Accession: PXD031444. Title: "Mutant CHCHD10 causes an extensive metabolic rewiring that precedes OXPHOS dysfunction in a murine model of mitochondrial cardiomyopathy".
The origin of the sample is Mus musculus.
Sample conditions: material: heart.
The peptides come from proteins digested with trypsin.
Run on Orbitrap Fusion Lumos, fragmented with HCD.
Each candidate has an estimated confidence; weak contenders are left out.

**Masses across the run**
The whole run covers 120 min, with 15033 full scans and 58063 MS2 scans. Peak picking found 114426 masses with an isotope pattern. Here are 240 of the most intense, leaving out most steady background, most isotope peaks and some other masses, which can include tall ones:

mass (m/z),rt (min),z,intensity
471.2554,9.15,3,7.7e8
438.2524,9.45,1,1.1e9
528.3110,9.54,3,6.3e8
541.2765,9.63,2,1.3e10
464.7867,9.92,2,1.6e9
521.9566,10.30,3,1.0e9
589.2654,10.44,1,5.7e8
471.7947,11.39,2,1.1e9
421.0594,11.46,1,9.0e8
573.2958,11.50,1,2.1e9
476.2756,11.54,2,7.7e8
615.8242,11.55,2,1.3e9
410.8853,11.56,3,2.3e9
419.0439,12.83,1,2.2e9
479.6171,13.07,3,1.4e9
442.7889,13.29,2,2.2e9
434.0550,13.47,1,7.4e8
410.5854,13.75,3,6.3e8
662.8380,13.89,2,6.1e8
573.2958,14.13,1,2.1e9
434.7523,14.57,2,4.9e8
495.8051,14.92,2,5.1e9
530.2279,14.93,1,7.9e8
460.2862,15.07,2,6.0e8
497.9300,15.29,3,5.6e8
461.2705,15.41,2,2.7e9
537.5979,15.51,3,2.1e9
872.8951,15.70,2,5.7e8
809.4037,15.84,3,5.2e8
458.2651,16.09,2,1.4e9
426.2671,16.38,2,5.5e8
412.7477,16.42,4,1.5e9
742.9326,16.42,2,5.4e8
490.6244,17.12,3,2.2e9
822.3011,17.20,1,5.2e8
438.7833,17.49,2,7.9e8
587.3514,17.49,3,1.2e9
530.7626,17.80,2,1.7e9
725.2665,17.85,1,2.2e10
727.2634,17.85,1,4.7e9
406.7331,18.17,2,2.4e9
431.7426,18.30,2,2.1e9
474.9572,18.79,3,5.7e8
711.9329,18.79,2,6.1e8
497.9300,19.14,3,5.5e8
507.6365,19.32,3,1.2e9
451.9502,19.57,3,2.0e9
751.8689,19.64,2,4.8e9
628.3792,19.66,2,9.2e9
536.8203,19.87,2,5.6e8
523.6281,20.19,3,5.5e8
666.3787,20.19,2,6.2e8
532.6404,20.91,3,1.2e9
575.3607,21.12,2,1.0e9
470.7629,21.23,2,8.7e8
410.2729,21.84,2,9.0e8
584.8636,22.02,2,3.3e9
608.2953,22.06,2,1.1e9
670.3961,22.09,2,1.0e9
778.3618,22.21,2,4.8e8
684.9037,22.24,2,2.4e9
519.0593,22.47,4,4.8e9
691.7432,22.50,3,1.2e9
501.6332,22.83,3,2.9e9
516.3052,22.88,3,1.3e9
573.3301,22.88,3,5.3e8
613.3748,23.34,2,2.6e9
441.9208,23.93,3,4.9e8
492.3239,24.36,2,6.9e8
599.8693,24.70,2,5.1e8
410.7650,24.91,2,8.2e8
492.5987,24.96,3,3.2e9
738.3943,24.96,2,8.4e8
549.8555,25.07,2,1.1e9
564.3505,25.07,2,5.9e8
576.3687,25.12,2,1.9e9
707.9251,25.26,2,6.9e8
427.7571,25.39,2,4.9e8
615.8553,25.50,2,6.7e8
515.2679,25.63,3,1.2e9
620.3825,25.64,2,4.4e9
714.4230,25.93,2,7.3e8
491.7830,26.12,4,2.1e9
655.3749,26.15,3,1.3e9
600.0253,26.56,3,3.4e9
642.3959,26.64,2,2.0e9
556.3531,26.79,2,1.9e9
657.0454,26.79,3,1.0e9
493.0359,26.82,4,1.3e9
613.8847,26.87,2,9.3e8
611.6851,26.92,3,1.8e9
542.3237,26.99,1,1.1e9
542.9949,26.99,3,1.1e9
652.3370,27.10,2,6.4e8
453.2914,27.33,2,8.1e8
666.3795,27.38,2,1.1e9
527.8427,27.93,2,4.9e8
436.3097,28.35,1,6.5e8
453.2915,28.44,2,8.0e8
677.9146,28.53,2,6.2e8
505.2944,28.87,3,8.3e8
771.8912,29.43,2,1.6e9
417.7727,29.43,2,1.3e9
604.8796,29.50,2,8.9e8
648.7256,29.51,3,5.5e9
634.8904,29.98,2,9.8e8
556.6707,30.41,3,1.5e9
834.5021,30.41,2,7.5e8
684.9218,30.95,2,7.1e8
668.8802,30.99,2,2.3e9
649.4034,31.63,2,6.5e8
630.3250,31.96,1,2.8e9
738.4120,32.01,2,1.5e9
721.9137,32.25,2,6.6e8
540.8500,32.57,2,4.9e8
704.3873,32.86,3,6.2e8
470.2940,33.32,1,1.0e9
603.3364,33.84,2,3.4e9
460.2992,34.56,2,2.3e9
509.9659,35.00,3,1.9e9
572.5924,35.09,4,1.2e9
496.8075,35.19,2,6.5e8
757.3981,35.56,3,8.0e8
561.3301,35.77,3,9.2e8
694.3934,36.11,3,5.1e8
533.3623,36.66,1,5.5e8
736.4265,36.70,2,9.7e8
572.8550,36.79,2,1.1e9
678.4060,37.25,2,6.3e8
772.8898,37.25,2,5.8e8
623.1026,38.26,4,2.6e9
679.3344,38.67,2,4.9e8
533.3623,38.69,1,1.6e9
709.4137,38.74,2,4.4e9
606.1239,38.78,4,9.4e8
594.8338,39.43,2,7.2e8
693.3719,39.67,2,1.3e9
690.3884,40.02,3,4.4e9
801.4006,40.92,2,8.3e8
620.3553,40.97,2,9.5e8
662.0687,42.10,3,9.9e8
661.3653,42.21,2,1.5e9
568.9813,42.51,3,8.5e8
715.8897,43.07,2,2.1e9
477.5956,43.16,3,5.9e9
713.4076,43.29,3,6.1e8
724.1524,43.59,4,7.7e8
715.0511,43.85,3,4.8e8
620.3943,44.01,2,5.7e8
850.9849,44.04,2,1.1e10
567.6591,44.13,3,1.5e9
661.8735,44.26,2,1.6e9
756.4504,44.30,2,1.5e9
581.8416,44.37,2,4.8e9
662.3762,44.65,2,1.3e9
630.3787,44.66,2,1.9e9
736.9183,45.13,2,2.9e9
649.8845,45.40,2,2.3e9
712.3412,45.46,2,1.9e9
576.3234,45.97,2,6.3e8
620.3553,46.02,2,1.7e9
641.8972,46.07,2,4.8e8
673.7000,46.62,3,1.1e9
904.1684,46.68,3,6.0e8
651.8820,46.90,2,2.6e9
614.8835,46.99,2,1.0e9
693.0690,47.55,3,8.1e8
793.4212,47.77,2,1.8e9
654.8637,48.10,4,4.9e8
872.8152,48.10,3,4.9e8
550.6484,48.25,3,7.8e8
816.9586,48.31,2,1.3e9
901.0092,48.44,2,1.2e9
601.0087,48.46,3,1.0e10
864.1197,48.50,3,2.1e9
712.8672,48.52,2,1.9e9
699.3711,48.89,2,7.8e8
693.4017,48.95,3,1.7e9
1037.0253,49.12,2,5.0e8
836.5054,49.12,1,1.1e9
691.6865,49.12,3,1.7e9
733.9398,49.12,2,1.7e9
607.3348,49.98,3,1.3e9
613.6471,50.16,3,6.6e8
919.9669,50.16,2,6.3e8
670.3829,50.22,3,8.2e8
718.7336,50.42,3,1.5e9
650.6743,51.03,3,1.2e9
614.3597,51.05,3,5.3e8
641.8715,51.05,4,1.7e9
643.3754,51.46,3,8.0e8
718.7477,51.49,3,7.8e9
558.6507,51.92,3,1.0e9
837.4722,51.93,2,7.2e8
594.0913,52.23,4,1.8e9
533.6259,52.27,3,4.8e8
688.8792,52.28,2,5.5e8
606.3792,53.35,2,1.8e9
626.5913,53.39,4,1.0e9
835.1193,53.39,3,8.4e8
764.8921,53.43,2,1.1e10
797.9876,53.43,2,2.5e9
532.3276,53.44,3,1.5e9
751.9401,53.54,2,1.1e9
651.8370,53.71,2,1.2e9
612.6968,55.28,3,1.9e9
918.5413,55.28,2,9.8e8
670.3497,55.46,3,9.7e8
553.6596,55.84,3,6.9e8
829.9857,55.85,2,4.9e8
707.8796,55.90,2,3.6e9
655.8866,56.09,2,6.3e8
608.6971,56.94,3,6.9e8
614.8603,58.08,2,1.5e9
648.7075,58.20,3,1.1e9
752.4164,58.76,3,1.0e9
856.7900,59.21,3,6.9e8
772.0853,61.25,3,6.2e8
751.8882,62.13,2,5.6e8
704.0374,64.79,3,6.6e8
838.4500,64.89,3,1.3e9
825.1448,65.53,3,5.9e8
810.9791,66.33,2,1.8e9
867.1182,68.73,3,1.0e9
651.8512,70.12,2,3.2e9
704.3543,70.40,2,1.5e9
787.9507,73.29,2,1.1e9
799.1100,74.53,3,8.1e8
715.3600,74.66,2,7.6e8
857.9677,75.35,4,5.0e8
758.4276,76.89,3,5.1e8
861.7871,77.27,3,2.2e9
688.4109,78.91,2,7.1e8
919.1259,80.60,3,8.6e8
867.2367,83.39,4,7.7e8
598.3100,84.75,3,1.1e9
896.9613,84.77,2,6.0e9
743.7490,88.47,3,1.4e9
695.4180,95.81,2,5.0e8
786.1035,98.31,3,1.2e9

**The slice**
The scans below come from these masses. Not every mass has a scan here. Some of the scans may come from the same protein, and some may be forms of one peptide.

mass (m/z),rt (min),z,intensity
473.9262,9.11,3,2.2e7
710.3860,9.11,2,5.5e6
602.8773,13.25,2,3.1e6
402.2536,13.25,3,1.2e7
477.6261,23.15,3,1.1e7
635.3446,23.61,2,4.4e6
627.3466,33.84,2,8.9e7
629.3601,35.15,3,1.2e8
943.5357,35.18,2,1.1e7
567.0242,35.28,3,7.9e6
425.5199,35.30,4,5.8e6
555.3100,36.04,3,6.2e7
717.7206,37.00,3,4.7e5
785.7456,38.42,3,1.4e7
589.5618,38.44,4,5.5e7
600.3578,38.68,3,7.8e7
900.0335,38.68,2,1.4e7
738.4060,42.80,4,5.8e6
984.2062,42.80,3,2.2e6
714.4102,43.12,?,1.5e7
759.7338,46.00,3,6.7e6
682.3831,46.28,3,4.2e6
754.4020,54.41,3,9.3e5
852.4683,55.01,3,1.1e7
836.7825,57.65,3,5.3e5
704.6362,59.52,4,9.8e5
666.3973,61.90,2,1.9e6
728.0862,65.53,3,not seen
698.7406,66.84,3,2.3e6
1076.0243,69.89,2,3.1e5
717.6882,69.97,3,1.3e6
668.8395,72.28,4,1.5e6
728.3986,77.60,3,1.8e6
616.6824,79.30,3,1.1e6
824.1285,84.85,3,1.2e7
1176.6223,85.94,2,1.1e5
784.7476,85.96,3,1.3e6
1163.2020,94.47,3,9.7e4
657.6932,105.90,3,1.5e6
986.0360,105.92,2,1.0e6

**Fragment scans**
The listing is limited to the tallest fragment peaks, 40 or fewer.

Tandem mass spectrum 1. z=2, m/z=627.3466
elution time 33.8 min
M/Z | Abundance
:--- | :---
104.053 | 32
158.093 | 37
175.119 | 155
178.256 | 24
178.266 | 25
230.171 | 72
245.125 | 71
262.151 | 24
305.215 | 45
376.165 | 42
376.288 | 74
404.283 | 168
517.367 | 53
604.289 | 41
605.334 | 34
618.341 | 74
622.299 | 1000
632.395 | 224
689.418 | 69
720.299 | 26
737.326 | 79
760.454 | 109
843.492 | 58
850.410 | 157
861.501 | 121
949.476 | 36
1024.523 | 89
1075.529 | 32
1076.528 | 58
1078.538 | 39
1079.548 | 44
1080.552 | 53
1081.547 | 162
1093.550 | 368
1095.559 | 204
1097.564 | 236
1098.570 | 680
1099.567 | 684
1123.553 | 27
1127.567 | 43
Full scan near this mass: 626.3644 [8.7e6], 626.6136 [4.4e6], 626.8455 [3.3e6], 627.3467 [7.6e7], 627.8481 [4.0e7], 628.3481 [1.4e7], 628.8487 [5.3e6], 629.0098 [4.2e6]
Possible identities:
1) (tmtpro)-VIDGATMSR: 99%
From: Lipoamide acyltransferase component of branched-chain alpha-keto acid dehydrogenase complex, mitochondrial (Dbt, P53395)
Fragment matches:
- y6, 622.30
- b3, 632.40
- b1, 404.28
- y8, 850.41
- y1, 175.12
- b6, 861.50
- b5, 760.45
- y7, 737.33
- p-H2O^2, 618.34
- a1, 376.29
- y2-NH3, 245.13
- b4, 689.42
- b6-H2O, 843.49
- b2, 517.37
- whole tag, 305.22
- y3-NH3, 376.17
- y6-H2O, 604.29
- y1-NH3, 158.09
- immonium M, 104.05
- y7-NH3, 720.30
- y2, 262.15

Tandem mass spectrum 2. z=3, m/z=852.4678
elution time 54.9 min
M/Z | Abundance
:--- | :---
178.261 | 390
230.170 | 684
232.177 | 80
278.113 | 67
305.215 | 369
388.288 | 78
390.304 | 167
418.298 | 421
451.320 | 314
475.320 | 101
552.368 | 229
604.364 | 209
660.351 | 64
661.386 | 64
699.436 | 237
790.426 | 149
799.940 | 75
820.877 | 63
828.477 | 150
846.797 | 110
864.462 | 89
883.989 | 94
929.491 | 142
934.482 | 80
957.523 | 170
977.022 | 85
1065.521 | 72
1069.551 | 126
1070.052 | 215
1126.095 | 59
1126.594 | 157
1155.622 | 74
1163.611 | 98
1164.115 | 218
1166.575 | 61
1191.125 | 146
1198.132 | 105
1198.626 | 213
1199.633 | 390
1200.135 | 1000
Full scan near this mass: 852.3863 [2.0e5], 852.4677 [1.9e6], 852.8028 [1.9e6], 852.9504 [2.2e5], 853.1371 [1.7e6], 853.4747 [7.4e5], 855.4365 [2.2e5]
Possible identities:
1) (tmtpro)-LGEGEGSMTK(tmtpro)EEFTK(tmtpro): 99%
From: Sorting nexin-6 (Snx6, Q6P8X1)
Fragment matches:
- b1, 418.30
- whole tag, 305.22
- y1, 451.32
- y3, 699.44
- y2, 552.37
- y14^2 isotope, 1070.05
- b3, 604.36
- y5, 957.52
- a1, 390.30
- y4, 828.48
- b5, 790.43
- y14^2, 1069.55
- p-NH3^3, 846.80
- b2, 475.32
- b11^2, 864.46
- b7, 934.48
- b10^2, 799.94
- b8, 1065.52
- b4, 661.39
- b9, 1166.58

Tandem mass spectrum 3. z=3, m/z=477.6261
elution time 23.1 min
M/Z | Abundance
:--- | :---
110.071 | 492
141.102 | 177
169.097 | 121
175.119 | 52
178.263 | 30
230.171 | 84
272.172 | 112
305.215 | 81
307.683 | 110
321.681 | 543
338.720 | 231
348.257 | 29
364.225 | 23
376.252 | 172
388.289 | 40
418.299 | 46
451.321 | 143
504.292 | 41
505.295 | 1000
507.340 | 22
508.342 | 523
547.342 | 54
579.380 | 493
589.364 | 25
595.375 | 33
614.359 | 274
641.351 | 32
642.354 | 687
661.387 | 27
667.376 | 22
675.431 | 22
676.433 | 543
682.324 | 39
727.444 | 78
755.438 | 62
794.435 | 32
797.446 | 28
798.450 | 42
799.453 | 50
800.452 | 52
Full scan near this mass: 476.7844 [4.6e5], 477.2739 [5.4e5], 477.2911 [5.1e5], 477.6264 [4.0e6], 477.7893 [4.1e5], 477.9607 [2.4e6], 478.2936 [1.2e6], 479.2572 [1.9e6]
Possible identities:
1) (tmtpro)-AEHIPAGK(tmtpro): 99%
From: PDZ and LIM domain protein 5 (Pdlim5, Q8CI51)
Fragment matches:
- b2, 505.30
- b3, 642.35
- b3^2, 321.68
- y4, 676.43
- y2, 508.34
- y3, 579.38
- immonium H, 110.07
- a3, 614.36
- y4^2, 338.72
- internal PA-CO, 141.10
- b1, 376.25
- y1, 451.32
- internal PA, 169.10
- whole tag, 305.22
- a4, 727.44
- b4, 755.44
- a1, 348.26

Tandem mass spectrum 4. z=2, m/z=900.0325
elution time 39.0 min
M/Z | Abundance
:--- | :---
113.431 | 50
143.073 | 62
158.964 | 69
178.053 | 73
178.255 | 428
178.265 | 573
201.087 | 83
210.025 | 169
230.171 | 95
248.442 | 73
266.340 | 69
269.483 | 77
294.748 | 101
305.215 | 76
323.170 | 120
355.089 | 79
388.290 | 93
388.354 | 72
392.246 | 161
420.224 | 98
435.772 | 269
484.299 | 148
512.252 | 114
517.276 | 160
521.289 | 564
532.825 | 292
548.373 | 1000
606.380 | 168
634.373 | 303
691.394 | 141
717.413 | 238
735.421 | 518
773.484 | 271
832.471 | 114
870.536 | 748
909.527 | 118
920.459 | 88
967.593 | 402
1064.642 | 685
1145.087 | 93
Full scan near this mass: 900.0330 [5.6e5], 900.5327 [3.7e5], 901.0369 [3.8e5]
Possible identities:
1) (tmtpro)-SEITPPPPQPK(tmtpro): 99%
From: Lipoamide acyltransferase component of branched-chain alpha-keto acid dehydrogenase complex, mitochondrial (Dbt, P53395)
Fragment matches:
- y2, 548.37
- y5, 870.54
- y7, 1064.64
- b2, 521.29
- b4, 735.42
- y6, 967.59
- b3, 634.37
- y7^2, 532.83
- y4, 773.48
- y5^2, 435.77
- b4-H2O, 717.41
- a3, 606.38
- b1, 392.25
- internal PPPPQ, 517.28
- y6^2, 484.30
- internal PPQ, 323.17
- b5, 832.47
- internal PPPQ, 420.22
- whole tag, 305.22

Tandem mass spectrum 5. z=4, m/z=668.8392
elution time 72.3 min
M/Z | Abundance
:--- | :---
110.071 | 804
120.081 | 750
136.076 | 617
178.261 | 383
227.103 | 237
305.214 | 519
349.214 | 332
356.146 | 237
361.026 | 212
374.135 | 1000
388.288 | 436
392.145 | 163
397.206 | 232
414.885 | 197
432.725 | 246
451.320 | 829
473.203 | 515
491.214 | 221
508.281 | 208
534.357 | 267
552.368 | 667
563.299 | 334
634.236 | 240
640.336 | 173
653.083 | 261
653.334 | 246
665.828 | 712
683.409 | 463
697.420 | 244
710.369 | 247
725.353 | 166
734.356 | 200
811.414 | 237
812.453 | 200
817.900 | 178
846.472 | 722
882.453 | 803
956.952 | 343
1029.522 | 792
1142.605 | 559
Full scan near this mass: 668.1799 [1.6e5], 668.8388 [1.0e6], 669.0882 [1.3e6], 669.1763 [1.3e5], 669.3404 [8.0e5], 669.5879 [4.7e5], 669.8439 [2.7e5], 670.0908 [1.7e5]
Possible identities:
1) (tmtpro)-HWTVTTLSGDMGSRAGFGLM(ox)AR via the M+1 peak: 60%
From: ATP-dependent RNA helicase DHX58 (Dhx58, Q99J87), if the peptide is right
Fragment matches:
- immonium H, 110.07
- immonium F, 120.08
- whole tag, 305.21
- y5, 563.30
- y6, 710.37

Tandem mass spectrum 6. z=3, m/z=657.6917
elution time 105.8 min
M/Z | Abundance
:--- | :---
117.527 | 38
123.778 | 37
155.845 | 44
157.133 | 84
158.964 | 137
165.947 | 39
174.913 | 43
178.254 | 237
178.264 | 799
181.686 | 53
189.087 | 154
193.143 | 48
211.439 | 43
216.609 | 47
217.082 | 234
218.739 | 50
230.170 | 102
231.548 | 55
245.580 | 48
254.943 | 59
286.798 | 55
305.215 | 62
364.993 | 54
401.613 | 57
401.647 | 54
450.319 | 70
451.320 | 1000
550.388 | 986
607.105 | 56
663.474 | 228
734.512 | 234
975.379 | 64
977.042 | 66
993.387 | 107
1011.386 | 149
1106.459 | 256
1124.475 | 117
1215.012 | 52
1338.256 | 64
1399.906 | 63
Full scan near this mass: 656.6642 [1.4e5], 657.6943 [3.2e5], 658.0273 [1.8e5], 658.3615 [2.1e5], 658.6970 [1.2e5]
Possible identities:
1) SETSGSFEDALLAIVK(tmtpro): 90%
From: Annexin A4 (Anxa4, P97429)
Fragment matches:
- y1, 451.32
- y2, 550.39
- b11-H2O, 1106.46
- y4, 734.51
- b2, 217.08
- y3, 663.47
- a2, 189.09
- b10, 1011.39
- b11, 1124.48
- b10-H2O, 993.39
- whole tag, 305.22

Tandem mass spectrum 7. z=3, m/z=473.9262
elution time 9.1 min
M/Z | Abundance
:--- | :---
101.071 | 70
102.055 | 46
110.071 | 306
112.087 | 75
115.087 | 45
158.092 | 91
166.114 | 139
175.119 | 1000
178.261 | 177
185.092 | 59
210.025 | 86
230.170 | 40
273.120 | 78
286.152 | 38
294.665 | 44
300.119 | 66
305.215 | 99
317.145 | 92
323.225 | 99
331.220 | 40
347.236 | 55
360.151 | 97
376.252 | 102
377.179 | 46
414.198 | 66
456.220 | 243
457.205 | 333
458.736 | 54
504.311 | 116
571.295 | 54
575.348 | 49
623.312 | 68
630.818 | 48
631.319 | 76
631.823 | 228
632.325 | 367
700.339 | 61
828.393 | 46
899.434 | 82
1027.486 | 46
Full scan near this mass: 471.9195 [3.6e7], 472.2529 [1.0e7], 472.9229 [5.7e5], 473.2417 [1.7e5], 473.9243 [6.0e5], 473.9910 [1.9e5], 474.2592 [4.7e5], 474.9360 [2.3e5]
Possible identities:
1) (tmtpro)-AQAQEQERR: 99%
From: Transcription factor E3 (Tfe3, Q64092)
Fragment matches:
- y1, 175.12
- internal QAQE, 457.21
- y2^2, 166.11
- b2, 504.31
- b1, 376.25
- whole tag, 305.22
- y1-NH3, 158.09
- y7-NH3, 899.43
- immonium R-NH3, 112.09
- immonium Q, 101.07
- y5-NH3, 700.34
- y7^2, 458.74
- y4-NH3, 571.30
- b3, 575.35
- y6-NH3, 828.39
- immonium E, 102.06
- y8-NH3, 1027.49
- y4^2, 294.67
- y2, 331.22
- y4-NH3^2, 286.15

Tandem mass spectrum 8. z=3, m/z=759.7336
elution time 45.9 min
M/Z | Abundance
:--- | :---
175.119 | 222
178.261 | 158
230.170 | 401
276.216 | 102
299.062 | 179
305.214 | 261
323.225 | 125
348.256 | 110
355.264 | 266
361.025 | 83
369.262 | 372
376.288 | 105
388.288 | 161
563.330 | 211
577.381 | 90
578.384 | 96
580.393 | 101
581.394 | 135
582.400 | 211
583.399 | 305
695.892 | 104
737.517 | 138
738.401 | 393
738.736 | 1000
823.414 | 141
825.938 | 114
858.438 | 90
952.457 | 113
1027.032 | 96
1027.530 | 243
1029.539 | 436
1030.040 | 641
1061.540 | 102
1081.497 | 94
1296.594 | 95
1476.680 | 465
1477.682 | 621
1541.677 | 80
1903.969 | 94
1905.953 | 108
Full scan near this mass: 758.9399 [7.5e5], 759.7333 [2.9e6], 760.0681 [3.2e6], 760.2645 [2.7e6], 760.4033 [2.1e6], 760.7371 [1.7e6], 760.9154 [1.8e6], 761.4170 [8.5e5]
Possible identities:
1) (tmtpro)-K(tmtpro)PM(ox)SQEEMEFIQR: 99%
From: Alpha-ketoglutarate dehydrogenase component 4 (Kgd4, Q9CQX8)
Fragment matches:
- p-CH4SO^3 isotope, 738.74
- y12-CH4SO isotope, 1477.68
- y12-CH4SO, 1476.68
- p-CH4SO^3, 738.40
- b1^2, 369.26
- whole tag, 305.21
- y1, 175.12
- y4, 563.33
- y6, 823.41
- b1, 737.52
- y7, 952.46
- y10, 1296.59
- y8, 1081.50

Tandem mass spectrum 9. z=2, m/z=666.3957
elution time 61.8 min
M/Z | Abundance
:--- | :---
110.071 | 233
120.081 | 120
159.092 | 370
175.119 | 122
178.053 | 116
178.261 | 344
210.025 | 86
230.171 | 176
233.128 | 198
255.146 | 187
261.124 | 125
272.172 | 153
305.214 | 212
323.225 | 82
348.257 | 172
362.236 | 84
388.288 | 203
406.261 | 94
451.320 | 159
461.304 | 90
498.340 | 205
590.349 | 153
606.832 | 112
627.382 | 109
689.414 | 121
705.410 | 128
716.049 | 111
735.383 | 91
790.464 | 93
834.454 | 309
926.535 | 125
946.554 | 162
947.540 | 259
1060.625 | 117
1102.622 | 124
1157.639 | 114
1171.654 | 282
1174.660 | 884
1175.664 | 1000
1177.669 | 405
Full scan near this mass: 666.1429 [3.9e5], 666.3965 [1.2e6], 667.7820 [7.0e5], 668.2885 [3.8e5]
Possible identities:
1) (tmtpro)-TLGEELLPR: 99%
From: Huntingtin-interacting protein 1 (Hip1, Q8VD75)
Fragment matches:
- b5, 834.45
- b6, 947.54
- whole tag, 305.21
- y4, 498.34
- y2-NH3, 255.15
- y2, 272.17
- b4, 705.41
- y8, 926.54
- y1, 175.12
- b7, 1060.63
- y5, 627.38
- b1, 406.26

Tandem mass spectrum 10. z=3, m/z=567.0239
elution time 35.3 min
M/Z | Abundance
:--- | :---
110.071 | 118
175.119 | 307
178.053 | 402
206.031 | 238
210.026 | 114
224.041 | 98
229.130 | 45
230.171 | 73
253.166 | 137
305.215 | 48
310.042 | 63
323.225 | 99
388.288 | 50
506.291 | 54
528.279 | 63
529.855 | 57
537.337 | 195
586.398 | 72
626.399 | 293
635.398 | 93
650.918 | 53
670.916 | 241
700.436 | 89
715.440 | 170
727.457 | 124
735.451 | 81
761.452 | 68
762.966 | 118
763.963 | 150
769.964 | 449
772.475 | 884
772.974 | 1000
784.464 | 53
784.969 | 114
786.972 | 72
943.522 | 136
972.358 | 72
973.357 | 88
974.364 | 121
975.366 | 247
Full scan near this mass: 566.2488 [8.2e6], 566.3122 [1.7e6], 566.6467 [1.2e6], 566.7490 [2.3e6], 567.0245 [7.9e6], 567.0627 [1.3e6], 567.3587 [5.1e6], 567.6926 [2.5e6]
Possible identities:
1) LREELK(tmtpro)PVALAR: 99%
From: Lipoamide acyltransferase component of branched-chain alpha-keto acid dehydrogenase complex, mitochondrial (Dbt, P53395)
Fragment matches:
- y1, 175.12
- y6, 626.40
- b9^2, 670.92
- b6^2, 537.34
- y10^2, 715.44
- b2-NH3, 253.17
- b10^2, 727.46
- b8^2, 635.40
- y8^2, 586.40
- b4, 528.28
- y7^2, 529.86
- y9^2, 650.92
- whole tag, 305.22
- y2-NH3, 229.13

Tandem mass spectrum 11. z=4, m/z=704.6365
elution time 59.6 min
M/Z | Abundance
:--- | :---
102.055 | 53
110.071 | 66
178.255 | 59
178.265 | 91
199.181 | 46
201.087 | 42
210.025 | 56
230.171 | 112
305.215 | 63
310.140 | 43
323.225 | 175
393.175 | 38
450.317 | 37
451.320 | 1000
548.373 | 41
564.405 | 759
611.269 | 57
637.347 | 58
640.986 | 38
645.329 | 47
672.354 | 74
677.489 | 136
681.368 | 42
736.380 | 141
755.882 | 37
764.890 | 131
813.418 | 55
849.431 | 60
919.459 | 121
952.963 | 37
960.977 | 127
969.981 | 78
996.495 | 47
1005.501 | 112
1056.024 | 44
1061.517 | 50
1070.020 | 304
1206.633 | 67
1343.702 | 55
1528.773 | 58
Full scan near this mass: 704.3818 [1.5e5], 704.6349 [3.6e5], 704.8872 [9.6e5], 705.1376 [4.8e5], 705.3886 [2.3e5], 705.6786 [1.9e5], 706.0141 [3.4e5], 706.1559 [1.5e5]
Possible identities:
1) (tmtpro)-GSTSPDLLMHQGPPDTAEIIK(tmtpro): 99%
From: Alpha-ketoglutarate dehydrogenase component 4 (Kgd4, Q9CQX8)
Fragment matches:
- y1, 451.32
- y2, 564.41
- b18^2, 1070.02
- b11^2, 736.38
- y3, 677.49
- b12^2, 764.89
- b16-H2O^2, 960.98
- b15^2, 919.46
- b17^2, 1005.50
- b16^2, 969.98
- b10^2, 672.35
- b9, 1206.63
- immonium H, 110.07
- whole tag, 305.22
- b6, 849.43
- b12, 1528.77
- b4, 637.35
- internal PPDTAE, 611.27
- b10, 1343.70
- b13^2, 813.42
- immonium E, 102.06
- b18-NH3^2, 1061.52
- b17-H2O^2, 996.50
- internal PPD, 310.14
- internal AE, 201.09
- b12-H2O^2, 755.88

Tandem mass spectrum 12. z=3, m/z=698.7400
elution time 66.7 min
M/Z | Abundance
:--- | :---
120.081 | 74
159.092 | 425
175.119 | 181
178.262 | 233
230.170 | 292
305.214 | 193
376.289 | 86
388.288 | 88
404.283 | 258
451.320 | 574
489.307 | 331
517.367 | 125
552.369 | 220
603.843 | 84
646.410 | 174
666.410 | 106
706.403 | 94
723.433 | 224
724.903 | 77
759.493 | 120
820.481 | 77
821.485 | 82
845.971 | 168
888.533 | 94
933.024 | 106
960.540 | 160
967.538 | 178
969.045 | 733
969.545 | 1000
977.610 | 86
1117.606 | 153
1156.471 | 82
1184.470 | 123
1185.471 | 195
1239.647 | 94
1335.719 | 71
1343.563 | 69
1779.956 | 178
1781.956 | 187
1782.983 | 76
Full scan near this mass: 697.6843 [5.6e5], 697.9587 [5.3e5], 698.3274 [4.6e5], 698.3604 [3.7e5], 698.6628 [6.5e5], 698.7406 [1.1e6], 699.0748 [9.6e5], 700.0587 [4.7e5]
Possible identities:
1) (tmtpro)-VLELENDLQK(tmtpro)ER: 99%
From: Huntingtin-interacting protein 1 (Hip1, Q8VD75)
Fragment matches:
- y5^2, 489.31
- b1, 404.28
- whole tag, 305.21
- y1, 175.12
- b3, 646.41
- y11^2, 845.97
- b7, 1117.61
- b2, 517.37
- b4, 759.49
- b5, 888.53
- a1, 376.29
- y5, 977.61
- y7^2, 603.84
- y9^2, 724.90
- y8, 1335.72

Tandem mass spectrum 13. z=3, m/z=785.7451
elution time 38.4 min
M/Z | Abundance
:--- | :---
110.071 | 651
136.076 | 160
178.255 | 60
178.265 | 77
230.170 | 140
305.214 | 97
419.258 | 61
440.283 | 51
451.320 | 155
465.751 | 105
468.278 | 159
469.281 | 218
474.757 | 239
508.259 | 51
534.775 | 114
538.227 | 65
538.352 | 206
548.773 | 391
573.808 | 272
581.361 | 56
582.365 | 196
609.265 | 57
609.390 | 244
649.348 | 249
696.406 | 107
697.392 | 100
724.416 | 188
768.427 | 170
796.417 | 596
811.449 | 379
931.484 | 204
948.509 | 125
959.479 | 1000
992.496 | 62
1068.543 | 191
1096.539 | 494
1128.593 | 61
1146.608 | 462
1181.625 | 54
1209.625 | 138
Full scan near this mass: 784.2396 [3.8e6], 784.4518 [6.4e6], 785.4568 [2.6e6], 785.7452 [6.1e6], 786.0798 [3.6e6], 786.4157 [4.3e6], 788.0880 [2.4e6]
Possible identities:
1) (tmtpro)-NTEFYHIPTHSDASK(tmtpro): 99%
From: PDZ and LIM domain protein 5 (Pdlim5, Q8CI51)
Fragment matches:
- b5, 959.48
- immonium H, 110.07
- b4, 796.42
- b6, 1096.54
- y8, 1146.61
- b6^2, 548.77
- y5, 811.45
- y8^2, 573.81
- b3, 649.35
- y3, 609.39
- y6^2, 474.76
- y2, 538.35
- y6-NH3, 931.48
- a6, 1068.54
- y4, 724.42
- a4, 768.43
- immonium Y, 136.08
- y1, 451.32
- b7, 1209.63
- y6, 948.51
- y6-H2O^2, 465.75
- whole tag, 305.21
- internal PTHSD, 538.23
- b1, 419.26
- y8-H2O, 1128.59
- internal PTHSDA, 609.27
- a7, 1181.63

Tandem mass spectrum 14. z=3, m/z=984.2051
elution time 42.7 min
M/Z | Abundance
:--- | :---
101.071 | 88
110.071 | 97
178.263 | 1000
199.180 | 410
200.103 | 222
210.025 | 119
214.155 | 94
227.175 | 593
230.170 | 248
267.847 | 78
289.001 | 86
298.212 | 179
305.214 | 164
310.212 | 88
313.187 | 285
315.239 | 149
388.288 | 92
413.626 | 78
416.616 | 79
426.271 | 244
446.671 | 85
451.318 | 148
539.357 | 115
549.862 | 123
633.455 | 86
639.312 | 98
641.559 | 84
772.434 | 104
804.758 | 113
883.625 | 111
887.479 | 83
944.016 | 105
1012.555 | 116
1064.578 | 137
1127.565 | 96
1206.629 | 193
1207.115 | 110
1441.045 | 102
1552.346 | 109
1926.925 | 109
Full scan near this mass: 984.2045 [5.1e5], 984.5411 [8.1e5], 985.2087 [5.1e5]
Possible identities:
1) ILAQITGTEHLTESENDNTK(tmtpro)K(tmtpro): 99%
From: PDZ and LIM domain protein 5 (Pdlim5, Q8CI51)
Fragment matches:
- b2, 227.18
- a2, 199.18
- internal LAQ, 313.19
- b4, 426.27
- internal AQ, 200.10
- y16^2, 1206.63
- b3, 298.21
- whole tag, 305.21
- y1, 451.32
- b10, 1064.58
- y4^2, 549.86
- y12^2, 1012.56
- b5, 539.36
- y2, 883.63
- y11^2, 944.02
- y8^2, 772.43
- immonium H, 110.07
- immonium Q, 101.07
- y10^2, 887.48

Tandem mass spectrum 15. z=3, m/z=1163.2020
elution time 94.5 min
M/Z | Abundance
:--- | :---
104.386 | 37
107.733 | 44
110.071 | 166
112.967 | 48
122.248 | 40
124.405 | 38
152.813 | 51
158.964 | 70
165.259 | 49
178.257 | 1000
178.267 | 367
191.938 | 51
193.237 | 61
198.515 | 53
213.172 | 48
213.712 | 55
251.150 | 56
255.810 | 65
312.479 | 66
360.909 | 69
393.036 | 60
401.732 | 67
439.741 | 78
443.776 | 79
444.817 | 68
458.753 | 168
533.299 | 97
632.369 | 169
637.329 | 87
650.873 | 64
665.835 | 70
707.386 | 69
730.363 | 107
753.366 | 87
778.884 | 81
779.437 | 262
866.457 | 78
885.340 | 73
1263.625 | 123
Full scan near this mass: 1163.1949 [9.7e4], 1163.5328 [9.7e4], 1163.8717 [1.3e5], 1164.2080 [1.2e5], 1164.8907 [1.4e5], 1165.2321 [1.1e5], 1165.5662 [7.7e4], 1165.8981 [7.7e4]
Possible identities:
1) (tmtpro)-NNVFHLEDGEPYC(cam)ETDYYALFGTIC(cam)R: 90%
From: PDZ and LIM domain protein 5 (Pdlim5, Q8CI51)
Fragment matches:
- b4, 779.44
- b3, 632.37
- b5^2, 458.75
- immonium H, 110.07
- y10, 1263.63
- b10^2, 730.36
- b2, 533.30
- y6, 753.37
- b8^2, 637.33
- b11^2, 778.88
- y7, 866.46
- b9^2, 665.84

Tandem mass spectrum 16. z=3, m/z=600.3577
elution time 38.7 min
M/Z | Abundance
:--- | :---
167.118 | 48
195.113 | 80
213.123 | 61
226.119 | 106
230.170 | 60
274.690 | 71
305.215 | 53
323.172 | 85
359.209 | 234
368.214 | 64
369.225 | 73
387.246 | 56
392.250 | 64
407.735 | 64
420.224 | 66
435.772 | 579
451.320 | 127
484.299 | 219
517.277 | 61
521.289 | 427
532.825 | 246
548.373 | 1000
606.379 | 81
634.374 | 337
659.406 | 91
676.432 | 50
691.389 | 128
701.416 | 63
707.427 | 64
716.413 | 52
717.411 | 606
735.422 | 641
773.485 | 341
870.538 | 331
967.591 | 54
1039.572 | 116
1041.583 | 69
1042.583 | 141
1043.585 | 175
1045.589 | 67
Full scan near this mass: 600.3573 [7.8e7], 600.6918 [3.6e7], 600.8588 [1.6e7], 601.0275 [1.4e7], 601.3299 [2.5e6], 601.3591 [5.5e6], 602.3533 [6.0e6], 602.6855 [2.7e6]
The same neutral mass as scan 4, in a different charge state and at about the same time. The peaks in common include scan 4's b4, y2, y4, y5, y5^2, y6, y6^2 and y7^2.
Possible identities:
1) (tmtpro)-SEITPPPPQPK(tmtpro): 99%
From: Lipoamide acyltransferase component of branched-chain alpha-keto acid dehydrogenase complex, mitochondrial (Dbt, P53395)
Fragment matches:
- y2, 548.37
- b4, 735.42
- b4-H2O, 717.41
- y5^2, 435.77
- b2, 521.29
- y4, 773.49
- b3, 634.37
- y5, 870.54
- y7^2, 532.83
- y6^2, 484.30
- y1, 451.32
- internal PQ, 226.12
- y3-NH3, 659.41
- internal PPQ, 323.17
- a3, 606.38
- internal PP, 195.11
- y2^2, 274.69
- internal PPPQ, 420.22
- b1, 392.25
- a4, 707.43
- internal PPPPQ, 517.28
- y4^2, 387.25
- y6, 967.59
- whole tag, 305.22
- y3, 676.43
- internal PP-CO, 167.12

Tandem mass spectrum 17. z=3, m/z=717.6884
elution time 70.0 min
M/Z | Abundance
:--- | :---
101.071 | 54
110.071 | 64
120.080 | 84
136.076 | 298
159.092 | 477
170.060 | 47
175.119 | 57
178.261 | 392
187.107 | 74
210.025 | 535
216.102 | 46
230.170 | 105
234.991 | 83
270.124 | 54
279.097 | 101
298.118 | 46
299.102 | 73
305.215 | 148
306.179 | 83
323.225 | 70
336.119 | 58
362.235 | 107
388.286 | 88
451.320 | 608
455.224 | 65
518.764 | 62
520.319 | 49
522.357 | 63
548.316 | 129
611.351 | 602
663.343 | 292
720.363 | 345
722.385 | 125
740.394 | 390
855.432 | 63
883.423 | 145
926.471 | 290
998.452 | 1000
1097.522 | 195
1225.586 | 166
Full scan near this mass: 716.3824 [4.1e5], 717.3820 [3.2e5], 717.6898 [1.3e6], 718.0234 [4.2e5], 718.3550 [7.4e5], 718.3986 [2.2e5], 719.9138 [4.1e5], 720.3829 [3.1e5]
Possible identities:
1) (tmtpro)-GWDGYDVQWEC(cam)K(tmtpro): 99%
From: Store-operated calcium entry-associated regulatory factor (Saraf, Q8R3Q0)
Fragment matches:
- b6, 998.45
- y1, 451.32
- y2, 611.35
- immonium W, 159.09
- y3, 740.39
- b4, 720.36
- immonium Y, 136.08
- b3, 663.34
- y4, 926.47
- b7, 1097.52
- b8, 1225.59
- whole tag, 305.22
- b5, 883.42
- b2, 548.32
- y3-H2O, 722.39
- b1, 362.24
- internal YD, 279.10
- y2^2, 306.18
- y4-NH3^2, 455.22
- a5, 855.43
- y5-H2O^2, 518.76
- internal DGY, 336.12
- immonium Q, 101.07
- a2, 520.32

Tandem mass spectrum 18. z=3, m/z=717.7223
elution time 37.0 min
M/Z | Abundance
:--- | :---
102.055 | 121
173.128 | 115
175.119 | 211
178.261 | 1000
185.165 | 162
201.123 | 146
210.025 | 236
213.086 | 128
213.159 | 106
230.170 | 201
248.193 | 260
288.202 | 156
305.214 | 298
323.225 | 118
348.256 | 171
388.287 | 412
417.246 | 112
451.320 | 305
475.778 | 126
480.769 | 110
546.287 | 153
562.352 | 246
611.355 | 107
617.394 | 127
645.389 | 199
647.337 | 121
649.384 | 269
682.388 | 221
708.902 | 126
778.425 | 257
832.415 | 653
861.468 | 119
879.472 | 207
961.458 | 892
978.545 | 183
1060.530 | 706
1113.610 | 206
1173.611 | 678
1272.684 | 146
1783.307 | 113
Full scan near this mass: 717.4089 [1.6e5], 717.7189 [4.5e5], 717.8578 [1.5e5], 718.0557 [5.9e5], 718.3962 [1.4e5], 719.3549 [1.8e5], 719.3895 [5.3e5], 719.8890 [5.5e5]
Possible identities:
1) SEK(tmtpro)ETVIVEGQTEEIR: 99%
From: Neurofilament heavy polypeptide (Nefh, P19246)
Fragment matches:
- y8, 961.46
- y9, 1060.53
- y10, 1173.61
- y7, 832.42
- whole tag, 305.21
- b3, 649.38
- b4, 778.43
- internal EK(tmtpro), 562.35
- y1, 175.12
- b5, 879.47
- b6, 978.55
- internal VI-CO, 185.17
- y2, 288.20
- y4, 546.29
- internal TV, 201.12
- y11, 1272.68
- y5, 647.34
- immonium E, 102.06
- b5-H2O, 861.47
- internal TV-CO, 173.13
- y3, 417.25
- b6-H2O^2, 480.77
- internal VI, 213.16

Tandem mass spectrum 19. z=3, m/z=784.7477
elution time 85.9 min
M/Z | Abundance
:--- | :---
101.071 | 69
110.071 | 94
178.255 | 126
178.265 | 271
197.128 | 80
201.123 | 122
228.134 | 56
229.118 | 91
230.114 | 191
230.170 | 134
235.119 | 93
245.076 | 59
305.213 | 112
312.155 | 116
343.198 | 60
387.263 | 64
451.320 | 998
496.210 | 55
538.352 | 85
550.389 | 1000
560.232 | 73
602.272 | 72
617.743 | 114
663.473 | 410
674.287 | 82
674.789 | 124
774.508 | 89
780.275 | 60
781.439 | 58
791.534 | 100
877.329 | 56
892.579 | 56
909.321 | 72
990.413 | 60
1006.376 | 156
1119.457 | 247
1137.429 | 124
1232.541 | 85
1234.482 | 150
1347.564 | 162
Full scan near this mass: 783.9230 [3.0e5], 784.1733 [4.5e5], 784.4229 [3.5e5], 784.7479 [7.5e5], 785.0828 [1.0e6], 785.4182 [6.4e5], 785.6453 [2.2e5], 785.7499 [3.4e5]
Possible identities:
1) IPHFGYC(cam)DEIDLTQLVK(tmtpro): 99%
From: Lipoamide acyltransferase component of branched-chain alpha-keto acid dehydrogenase complex, mitochondrial (Dbt, P53395)
Fragment matches:
- y2, 550.39
- y1, 451.32
- y3, 663.47
- b9, 1119.46
- internal TQ, 230.11
- b11, 1347.56
- b11^2 isotope, 674.79
- internal ID-CO, 201.12
- whole tag, 305.21
- y4, 791.53
- immonium H, 110.07
- internal PH, 235.12
- internal ID, 229.12
- y4-NH3, 774.51
- b10, 1232.54
- b11^2, 674.29
- b9^2, 560.23
- internal PHFGY, 602.27
- immonium Q, 101.07
- b8, 990.41
- internal LTQ, 343.20
- internal DE, 245.08
- y5, 892.58

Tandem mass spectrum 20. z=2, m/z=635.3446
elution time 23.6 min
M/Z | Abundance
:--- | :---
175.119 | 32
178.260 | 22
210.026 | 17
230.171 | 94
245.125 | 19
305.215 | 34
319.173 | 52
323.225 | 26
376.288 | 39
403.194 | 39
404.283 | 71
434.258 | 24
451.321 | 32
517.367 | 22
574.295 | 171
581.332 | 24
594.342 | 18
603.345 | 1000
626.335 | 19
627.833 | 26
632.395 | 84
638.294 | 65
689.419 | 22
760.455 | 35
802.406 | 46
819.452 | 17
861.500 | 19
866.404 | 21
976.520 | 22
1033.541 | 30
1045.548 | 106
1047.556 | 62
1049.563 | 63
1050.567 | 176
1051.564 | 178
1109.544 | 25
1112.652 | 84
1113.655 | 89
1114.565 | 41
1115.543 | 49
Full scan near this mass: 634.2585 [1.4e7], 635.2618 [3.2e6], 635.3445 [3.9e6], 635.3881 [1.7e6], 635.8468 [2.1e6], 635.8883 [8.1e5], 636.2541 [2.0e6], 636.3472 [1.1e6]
Relative to scan 1, the neutral mass is about 16.00 Da heavier. Shared peaks include that scan's b1, b2, b3, b4, b5, b6 and y1. Moved by the same mass: that scan's y6 to 638.29, y8 to 866.40.
Possible identities:
1) (tmtpro)-VIDGATM(ox)SR: 90%
From: Lipoamide acyltransferase component of branched-chain alpha-keto acid dehydrogenase complex, mitochondrial (Dbt, P53395)
Fragment matches:
- p-CH4SO^2, 603.35
- y6-CH4SO, 574.30
- b3, 632.40
- b1, 404.28
- y6, 638.29
- y8-CH4SO, 802.41
- a1, 376.29
- b5, 760.46
- whole tag, 305.22
- y1, 175.12
- b4, 689.42
- b2, 517.37
- y8, 866.40
- p-H2O^2, 626.34
- y2-NH3, 245.13
- b6, 861.50

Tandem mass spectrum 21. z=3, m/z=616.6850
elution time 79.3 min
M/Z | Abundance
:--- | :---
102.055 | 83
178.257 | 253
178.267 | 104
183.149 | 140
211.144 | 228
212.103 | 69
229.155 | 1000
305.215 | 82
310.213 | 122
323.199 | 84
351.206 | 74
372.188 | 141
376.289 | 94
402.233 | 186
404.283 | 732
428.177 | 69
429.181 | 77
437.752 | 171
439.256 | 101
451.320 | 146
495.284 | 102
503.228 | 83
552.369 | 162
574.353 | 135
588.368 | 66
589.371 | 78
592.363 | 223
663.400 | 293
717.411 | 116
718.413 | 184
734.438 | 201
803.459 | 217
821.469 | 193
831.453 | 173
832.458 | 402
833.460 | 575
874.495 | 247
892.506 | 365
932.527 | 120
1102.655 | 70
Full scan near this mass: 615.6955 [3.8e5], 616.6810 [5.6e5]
Possible identities:
1) (tmtpro)-SLSAASAPLVETSTPL: 90%
From: ProSAAS (Pcsk1n, Q9QXV0)
Fragment matches:
- y2, 229.16
- b7, 892.51
- b4, 663.40
- b7-H2O, 874.50
- y2-H2O, 211.14
- b3, 592.36
- b6-H2O, 803.46
- b5, 734.44
- b6, 821.47
- b3-H2O, 574.35
- internal PLV, 310.21
- internal PLVE, 439.26
- immonium E, 102.06
- whole tag, 305.22

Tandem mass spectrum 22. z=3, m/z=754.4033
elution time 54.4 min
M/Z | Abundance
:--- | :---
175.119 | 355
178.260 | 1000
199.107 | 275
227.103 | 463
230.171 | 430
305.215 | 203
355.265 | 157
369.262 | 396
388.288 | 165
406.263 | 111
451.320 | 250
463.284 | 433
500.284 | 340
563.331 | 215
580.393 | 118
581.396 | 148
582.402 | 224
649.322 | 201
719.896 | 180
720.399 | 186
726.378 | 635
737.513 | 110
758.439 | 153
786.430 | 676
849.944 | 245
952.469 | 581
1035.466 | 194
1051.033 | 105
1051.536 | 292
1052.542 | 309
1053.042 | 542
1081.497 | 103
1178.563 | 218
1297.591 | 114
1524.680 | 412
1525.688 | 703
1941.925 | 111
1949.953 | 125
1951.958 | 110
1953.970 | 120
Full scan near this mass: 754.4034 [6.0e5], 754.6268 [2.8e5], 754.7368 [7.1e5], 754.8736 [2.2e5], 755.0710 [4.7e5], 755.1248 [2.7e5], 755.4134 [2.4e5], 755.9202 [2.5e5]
Compared with scan 8, the neutral mass is about 15.99 Da lighter. Shared peaks include that scan's b1, b1^2, y1, y4 and y8.
Possible identities:
1) (tmtpro)-K(tmtpro)PMSQEEMEFIQR: 99%
From: Alpha-ketoglutarate dehydrogenase component 4 (Kgd4, Q9CQX8)
Fragment matches:
- y12 isotope, 1525.69
- y12, 1524.68
- b1^2, 369.26
- y1, 175.12
- b9^2, 849.94
- y4, 563.33
- whole tag, 305.22
- b7^2 isotope, 720.40
- b7^2, 719.90
- b1, 737.51
- y8, 1081.50

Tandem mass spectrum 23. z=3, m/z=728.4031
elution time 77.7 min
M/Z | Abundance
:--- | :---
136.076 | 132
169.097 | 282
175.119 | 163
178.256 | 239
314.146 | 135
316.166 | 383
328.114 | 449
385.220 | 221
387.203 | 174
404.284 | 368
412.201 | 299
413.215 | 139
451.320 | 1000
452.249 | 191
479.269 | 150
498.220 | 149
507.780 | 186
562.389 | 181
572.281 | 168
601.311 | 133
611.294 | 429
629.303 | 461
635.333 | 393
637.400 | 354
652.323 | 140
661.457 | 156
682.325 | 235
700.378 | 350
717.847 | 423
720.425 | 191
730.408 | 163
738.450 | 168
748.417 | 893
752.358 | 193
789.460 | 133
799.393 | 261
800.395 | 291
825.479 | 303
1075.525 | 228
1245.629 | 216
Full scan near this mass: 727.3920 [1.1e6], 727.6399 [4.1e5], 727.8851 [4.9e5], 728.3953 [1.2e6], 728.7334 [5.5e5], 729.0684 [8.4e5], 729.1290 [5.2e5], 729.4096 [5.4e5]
Possible identities:
1) (tmtpro)-ENSIPDDIGISTWK(tmtpro): 99%
From: All trans-polyprenyl-diphosphate synthase PDSS2 (Pdss2, Q33DR3)
Fragment matches:
- y1, 451.32
- b4, 748.42
- internal PDD, 328.11
- b3, 635.33
- y2, 637.40
- y4, 825.48
- b7, 1075.53
- b9, 1245.63
- a4, 720.43
- y3, 738.45
- b4-H2O, 730.41
- internal PDDIG, 498.22

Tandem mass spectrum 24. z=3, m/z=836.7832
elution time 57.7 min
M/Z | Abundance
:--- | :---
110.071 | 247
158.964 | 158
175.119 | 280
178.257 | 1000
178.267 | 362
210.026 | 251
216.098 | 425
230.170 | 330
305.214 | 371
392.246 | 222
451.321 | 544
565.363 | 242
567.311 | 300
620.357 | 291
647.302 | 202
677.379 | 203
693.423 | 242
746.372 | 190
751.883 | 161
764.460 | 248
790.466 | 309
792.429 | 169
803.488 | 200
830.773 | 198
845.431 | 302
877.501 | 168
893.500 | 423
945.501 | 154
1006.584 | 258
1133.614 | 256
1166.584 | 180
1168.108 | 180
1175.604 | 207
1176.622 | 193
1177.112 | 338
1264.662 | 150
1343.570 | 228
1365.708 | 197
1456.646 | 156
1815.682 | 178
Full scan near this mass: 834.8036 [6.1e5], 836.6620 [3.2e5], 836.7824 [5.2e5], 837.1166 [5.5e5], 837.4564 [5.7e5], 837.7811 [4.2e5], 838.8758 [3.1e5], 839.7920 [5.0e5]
Possible identities:
1) (tmtpro)-SIDGISAQGMTHLEAQNK(tmtpro): 99%
From: PDZ and LIM domain protein 5 (Pdlim5, Q8CI51)
Fragment matches:
- y1, 451.32
- y5, 893.50
- whole tag, 305.21
- b5, 790.47
- b3, 620.36
- y6, 1006.58
- b9, 1133.61
- y4, 764.46
- immonium H, 110.07
- y2, 565.36
- y3, 693.42
- b1, 392.25
- b4, 677.38
- p-H2O^3, 830.77
- b11, 1365.71
- b6, 877.50
- b12^2, 751.88
- b10, 1264.66

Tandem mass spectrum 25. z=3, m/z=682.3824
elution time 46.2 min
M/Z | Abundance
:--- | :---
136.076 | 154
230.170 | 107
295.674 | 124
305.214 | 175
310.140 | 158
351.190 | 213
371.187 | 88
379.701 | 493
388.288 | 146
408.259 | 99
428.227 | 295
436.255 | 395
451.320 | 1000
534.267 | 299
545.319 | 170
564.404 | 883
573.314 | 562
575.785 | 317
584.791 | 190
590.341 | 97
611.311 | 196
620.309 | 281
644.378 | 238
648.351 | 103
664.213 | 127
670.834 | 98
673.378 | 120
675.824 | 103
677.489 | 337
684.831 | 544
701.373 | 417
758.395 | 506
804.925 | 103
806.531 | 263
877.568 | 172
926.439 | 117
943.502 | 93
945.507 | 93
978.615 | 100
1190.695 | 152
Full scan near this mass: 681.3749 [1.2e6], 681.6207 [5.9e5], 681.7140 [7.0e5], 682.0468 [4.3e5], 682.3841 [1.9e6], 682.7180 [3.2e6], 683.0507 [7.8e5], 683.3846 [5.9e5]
Relative to scan 11, the neutral mass is about 770.39 Da lighter. The peaks in common include scan 11's y1, y2 and y3. Moved by the same mass, divided by the ion's charge: that scan's b10 to 573.31 (b2 here), b11^2 to 351.19 (b3^2 here), b12 to 758.40 (b4 here), b12^2 to 379.70 (b4^2 here), b13^2 to 428.23 (b5^2 here).
Possible identities:
1) (tmtpro)-MHQGPPDTAEIIK(tmtpro): 99%
From: Alpha-ketoglutarate dehydrogenase component 4 (Kgd4, Q9CQX8)
Fragment matches:
- y1, 451.32
- y2, 564.40
- b2, 573.31
- b10^2, 684.83
- b4, 758.40
- b4^2, 379.70
- b3, 701.37
- b1, 436.26
- y3, 677.49
- b8-H2O^2, 575.79
- b7^2, 534.27
- b5^2, 428.23
- b9^2, 620.31
- y4, 806.53
- y9^2, 644.38
- b3^2, 351.19
- b8^2, 584.79
- whole tag, 305.21
- y5, 877.57
- a2, 545.32
- internal PPD, 310.14
- y8, 1190.70
- a3, 673.38
- b10-H2O^2, 675.82
- y6, 978.62
- a1, 408.26
- b4-NH3^2, 371.19

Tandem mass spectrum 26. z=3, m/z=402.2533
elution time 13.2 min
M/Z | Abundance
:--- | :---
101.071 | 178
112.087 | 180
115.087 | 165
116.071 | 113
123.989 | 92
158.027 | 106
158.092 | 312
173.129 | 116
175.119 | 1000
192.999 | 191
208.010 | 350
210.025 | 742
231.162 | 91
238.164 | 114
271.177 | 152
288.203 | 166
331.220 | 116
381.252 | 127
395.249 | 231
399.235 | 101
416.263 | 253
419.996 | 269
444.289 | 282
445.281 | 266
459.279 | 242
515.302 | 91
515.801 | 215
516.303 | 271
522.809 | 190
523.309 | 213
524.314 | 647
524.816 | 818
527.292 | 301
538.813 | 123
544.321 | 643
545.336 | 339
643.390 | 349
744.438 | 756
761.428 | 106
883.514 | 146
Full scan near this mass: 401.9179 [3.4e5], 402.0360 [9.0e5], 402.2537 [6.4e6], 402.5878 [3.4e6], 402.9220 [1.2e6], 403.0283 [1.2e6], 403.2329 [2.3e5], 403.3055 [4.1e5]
Possible identities:
1) (tmtpro)-RTVQQLR: 99%
From: Syntaxin-17 (Stx17, Q9D0I4) (or a close relative)
Fragment matches:
- y1, 175.12
- y6, 744.44
- y4, 544.32
- y5, 643.39
- b2-NH3, 545.34
- y1-NH3, 158.09
- y4-NH3, 527.29
- y3, 416.26
- b5^2, 459.28
- b4^2, 395.25
- immonium R-NH3, 112.09
- immonium Q, 101.07
- y2, 288.20
- y2-NH3, 271.18
- b3^2, 331.22
- y3-NH3, 399.24
- b1^2, 231.16

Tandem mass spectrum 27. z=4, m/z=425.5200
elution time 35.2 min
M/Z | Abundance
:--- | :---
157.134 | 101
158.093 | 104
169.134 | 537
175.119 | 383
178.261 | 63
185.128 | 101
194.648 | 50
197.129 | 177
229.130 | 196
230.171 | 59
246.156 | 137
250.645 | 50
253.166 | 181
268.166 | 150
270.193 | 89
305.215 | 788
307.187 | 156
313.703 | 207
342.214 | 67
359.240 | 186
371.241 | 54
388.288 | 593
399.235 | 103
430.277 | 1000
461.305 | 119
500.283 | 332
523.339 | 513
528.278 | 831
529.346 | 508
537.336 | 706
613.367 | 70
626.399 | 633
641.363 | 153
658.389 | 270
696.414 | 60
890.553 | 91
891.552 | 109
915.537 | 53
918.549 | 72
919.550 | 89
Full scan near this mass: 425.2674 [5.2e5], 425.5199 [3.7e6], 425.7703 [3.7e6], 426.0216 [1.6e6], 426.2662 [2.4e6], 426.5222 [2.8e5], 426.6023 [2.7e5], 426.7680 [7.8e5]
Same neutral mass as scan 10, at another charge and at about the same time. The peaks in common include scan 10's b4, b6^2, y1 and y6.
Possible identities:
1) LREELK(tmtpro)PVALAR: 99%
From: Lipoamide acyltransferase component of branched-chain alpha-keto acid dehydrogenase complex, mitochondrial (Dbt, P53395)
Fragment matches:
- y4, 430.28
- b4, 528.28
- whole tag, 305.22
- b6^2, 537.34
- y6, 626.40
- internal PV-CO, 169.13
- y5, 529.35
- y1, 175.12
- a4, 500.28
- y6^2, 313.70
- y2-NH3, 229.13
- y3, 359.24
- b2-NH3, 253.17
- internal PV, 197.13
- b5, 641.36
- internal PVA, 268.17
- y2, 246.16
- y1-NH3, 158.09
- b3, 399.24
- internal AL-CO, 157.13
- internal AL, 185.13
- b2, 270.19
- a5, 613.37
- y3-NH3, 342.21
- a3, 371.24

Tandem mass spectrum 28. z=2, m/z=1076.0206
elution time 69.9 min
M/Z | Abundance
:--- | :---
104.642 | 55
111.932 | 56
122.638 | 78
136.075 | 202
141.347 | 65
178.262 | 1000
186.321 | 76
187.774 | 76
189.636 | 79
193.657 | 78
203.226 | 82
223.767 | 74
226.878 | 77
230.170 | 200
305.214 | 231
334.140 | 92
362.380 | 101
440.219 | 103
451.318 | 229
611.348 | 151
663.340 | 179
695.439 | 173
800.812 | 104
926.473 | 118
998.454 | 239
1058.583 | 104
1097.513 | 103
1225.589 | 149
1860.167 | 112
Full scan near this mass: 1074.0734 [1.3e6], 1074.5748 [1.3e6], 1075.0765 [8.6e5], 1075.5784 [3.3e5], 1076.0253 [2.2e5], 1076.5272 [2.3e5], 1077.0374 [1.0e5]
Same neutral mass as scan 17, in a different charge state and at about the same time. The peaks in common include scan 17's b3, b6, b7, b8, y1, y2 and y4.
Possible identities:
1) (tmtpro)-GWDGYDVQWEC(cam)K(tmtpro): 90%
From: Store-operated calcium entry-associated regulatory factor (Saraf, Q8R3Q0)
Fragment matches:
- b6, 998.45
- whole tag, 305.21
- y1, 451.32
- immonium Y, 136.08
- b3, 663.34
- y2, 611.35
- b8, 1225.59
- y4, 926.47
- b7, 1097.51

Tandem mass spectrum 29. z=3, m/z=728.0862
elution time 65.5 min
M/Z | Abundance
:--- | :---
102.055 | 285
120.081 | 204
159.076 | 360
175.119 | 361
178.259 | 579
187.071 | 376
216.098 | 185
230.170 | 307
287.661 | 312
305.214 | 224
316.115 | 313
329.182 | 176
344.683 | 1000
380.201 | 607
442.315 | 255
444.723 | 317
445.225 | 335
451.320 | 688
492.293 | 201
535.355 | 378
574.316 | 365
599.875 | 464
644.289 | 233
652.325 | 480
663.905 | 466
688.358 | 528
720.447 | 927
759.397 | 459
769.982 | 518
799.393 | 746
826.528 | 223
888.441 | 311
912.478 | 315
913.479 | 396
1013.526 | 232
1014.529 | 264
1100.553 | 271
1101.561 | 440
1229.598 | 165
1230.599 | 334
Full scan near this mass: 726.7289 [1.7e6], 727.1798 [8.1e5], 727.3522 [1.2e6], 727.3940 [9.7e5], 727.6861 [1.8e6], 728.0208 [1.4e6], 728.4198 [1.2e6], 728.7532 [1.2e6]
Possible identities:
1) DAESQLVLQEWK(tmtpro)K(tmtpro): 99%
From: 5'-nucleotidase domain-containing protein 3 (Nt5dc3, Q3UHB1)
Fragment matches:
- y6^2, 720.45
- y1, 451.32
- y7^2, 769.98
- y5^2, 663.91
- y4^2, 599.88
- y3^2, 535.36
- b2, 187.07
- a2, 159.08
- b3, 316.12
- immonium E, 102.06
- y2^2, 442.32
- b6, 644.29
- whole tag, 305.21
- y8^2, 826.53
- internal SQL, 329.18

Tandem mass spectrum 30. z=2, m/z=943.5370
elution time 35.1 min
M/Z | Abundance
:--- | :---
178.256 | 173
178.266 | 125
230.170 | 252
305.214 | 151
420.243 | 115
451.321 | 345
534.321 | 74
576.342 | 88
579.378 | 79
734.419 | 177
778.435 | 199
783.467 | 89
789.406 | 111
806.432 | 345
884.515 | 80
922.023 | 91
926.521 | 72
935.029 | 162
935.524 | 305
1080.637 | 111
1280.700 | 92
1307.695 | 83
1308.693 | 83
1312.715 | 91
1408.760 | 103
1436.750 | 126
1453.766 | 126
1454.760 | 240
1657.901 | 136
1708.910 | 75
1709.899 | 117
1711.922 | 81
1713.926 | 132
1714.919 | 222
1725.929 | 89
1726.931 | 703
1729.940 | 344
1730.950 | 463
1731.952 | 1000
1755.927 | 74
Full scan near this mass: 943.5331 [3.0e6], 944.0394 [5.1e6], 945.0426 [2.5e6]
Possible identities:
1) (tmtpro)-DRTEPVTGFQK(tmtpro): 99%
From: Lipoamide acyltransferase component of branched-chain alpha-keto acid dehydrogenase complex, mitochondrial (Dbt, P53395)
Fragment matches:
- b4, 806.43
- y1, 451.32
- p-NH3^2 isotope, 935.52
- a4, 778.44
- p-NH3^2, 935.03
- whole tag, 305.21
- b1, 420.24
- y7, 1080.64
- b4-NH3, 789.41
- y4, 783.47
- b2, 576.34
- b9, 1307.70
- b9 isotope, 1308.69
- y5, 884.52
- y2, 579.38

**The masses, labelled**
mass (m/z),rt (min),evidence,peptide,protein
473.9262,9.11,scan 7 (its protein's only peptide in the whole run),(tmtpro)-AQAQEQERR,Tfe3 (rests on one peptide)
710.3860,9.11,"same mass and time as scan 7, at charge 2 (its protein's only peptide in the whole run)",(tmtpro)-AQAQEQERR,Tfe3 (rests on one peptide)
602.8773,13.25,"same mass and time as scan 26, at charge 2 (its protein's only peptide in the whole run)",(tmtpro)-RTVQQLR,Stx17 (or a close relative) (rests on one peptide)
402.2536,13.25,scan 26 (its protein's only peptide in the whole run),(tmtpro)-RTVQQLR,Stx17 (or a close relative) (rests on one peptide)
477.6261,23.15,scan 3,(tmtpro)-AEHIPAGK(tmtpro),Pdlim5
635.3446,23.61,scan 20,(tmtpro)-VIDGATM(ox)SR,Dbt
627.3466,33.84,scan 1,(tmtpro)-VIDGATMSR,Dbt
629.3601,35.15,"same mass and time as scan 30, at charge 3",(tmtpro)-DRTEPVTGFQK(tmtpro),Dbt
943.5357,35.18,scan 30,(tmtpro)-DRTEPVTGFQK(tmtpro),Dbt
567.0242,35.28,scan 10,LREELK(tmtpro)PVALAR,Dbt
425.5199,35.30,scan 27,LREELK(tmtpro)PVALAR,Dbt
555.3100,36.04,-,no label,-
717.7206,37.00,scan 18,SEK(tmtpro)ETVIVEGQTEEIR,Nefh
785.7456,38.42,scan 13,(tmtpro)-NTEFYHIPTHSDASK(tmtpro),Pdlim5
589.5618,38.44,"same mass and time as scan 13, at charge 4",(tmtpro)-NTEFYHIPTHSDASK(tmtpro),Pdlim5
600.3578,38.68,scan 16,(tmtpro)-SEITPPPPQPK(tmtpro),Dbt
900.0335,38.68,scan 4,(tmtpro)-SEITPPPPQPK(tmtpro),Dbt
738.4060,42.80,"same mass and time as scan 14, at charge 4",ILAQITGTEHLTESENDNTK(tmtpro)K(tmtpro),Pdlim5
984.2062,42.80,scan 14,ILAQITGTEHLTESENDNTK(tmtpro)K(tmtpro),Pdlim5
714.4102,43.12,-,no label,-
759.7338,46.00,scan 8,(tmtpro)-K(tmtpro)PM(ox)SQEEMEFIQR,Kgd4
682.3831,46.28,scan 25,(tmtpro)-MHQGPPDTAEIIK(tmtpro),Kgd4
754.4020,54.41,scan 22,(tmtpro)-K(tmtpro)PMSQEEMEFIQR,Kgd4
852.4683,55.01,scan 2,(tmtpro)-LGEGEGSMTK(tmtpro)EEFTK(tmtpro),Snx6
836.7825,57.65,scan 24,(tmtpro)-SIDGISAQGMTHLEAQNK(tmtpro),Pdlim5
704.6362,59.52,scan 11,(tmtpro)-GSTSPDLLMHQGPPDTAEIIK(tmtpro),Kgd4
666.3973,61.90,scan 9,(tmtpro)-TLGEELLPR,Hip1
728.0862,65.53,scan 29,DAESQLVLQEWK(tmtpro)K(tmtpro),Nt5dc3
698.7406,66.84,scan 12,(tmtpro)-VLELENDLQK(tmtpro)ER,Hip1
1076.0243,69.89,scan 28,(tmtpro)-GWDGYDVQWEC(cam)K(tmtpro),Saraf
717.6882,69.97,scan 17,(tmtpro)-GWDGYDVQWEC(cam)K(tmtpro),Saraf
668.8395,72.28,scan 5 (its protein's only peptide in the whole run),(tmtpro)-HWTVTTLSGDMGSRAGFGLM(ox)AR via the M+1 peak (uncertain),"Dhx58, if the peptide is right (rests on one peptide)"
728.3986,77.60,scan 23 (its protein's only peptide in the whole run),(tmtpro)-ENSIPDDIGISTWK(tmtpro),Pdss2 (rests on one peptide)
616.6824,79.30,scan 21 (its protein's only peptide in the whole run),(tmtpro)-SLSAASAPLVETSTPL,Pcsk1n (rests on one peptide)
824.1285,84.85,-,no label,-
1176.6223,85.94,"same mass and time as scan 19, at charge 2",IPHFGYC(cam)DEIDLTQLVK(tmtpro),Dbt
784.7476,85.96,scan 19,IPHFGYC(cam)DEIDLTQLVK(tmtpro),Dbt
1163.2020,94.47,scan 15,(tmtpro)-NNVFHLEDGEPYC(cam)ETDYYALFGTIC(cam)R,Pdlim5
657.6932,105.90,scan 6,SETSGSFEDALLAIVK(tmtpro),Anxa4
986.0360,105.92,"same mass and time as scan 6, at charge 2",SETSGSFEDALLAIVK(tmtpro),Anxa4

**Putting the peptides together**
- Scans 1, 4, 10, 16, 19, 20, 27 and 30: 5 peptides of Lipoamide acyltransferase component of branched-chain alpha-keto acid dehydrogenase complex, mitochondrial (Dbt, P53395). These scans cover residues 223-233, 251-261, 273-301 and 454-462 of its 482 residues.
- Scans 3, 13, 14, 15 and 24: 5 peptides of PDZ and LIM domain protein 5 (Pdlim5, Q8CI51). These scans cover residues 52-69, 247-261, 285-305, 403-410 and 509-534 of its 591 residues.
- Scans 8, 11, 22 and 25: 3 peptides of Alpha-ketoglutarate dehydrogenase component 4 (Kgd4, Q9CQX8). These scans cover residues 57-77 and 86-98 of its 102 residues.
- Scans 9 and 12: 2 peptides of Huntingtin-interacting protein 1 (Hip1, Q8VD75). These scans cover residues 754-762 and 979-990 of its 1029 residues.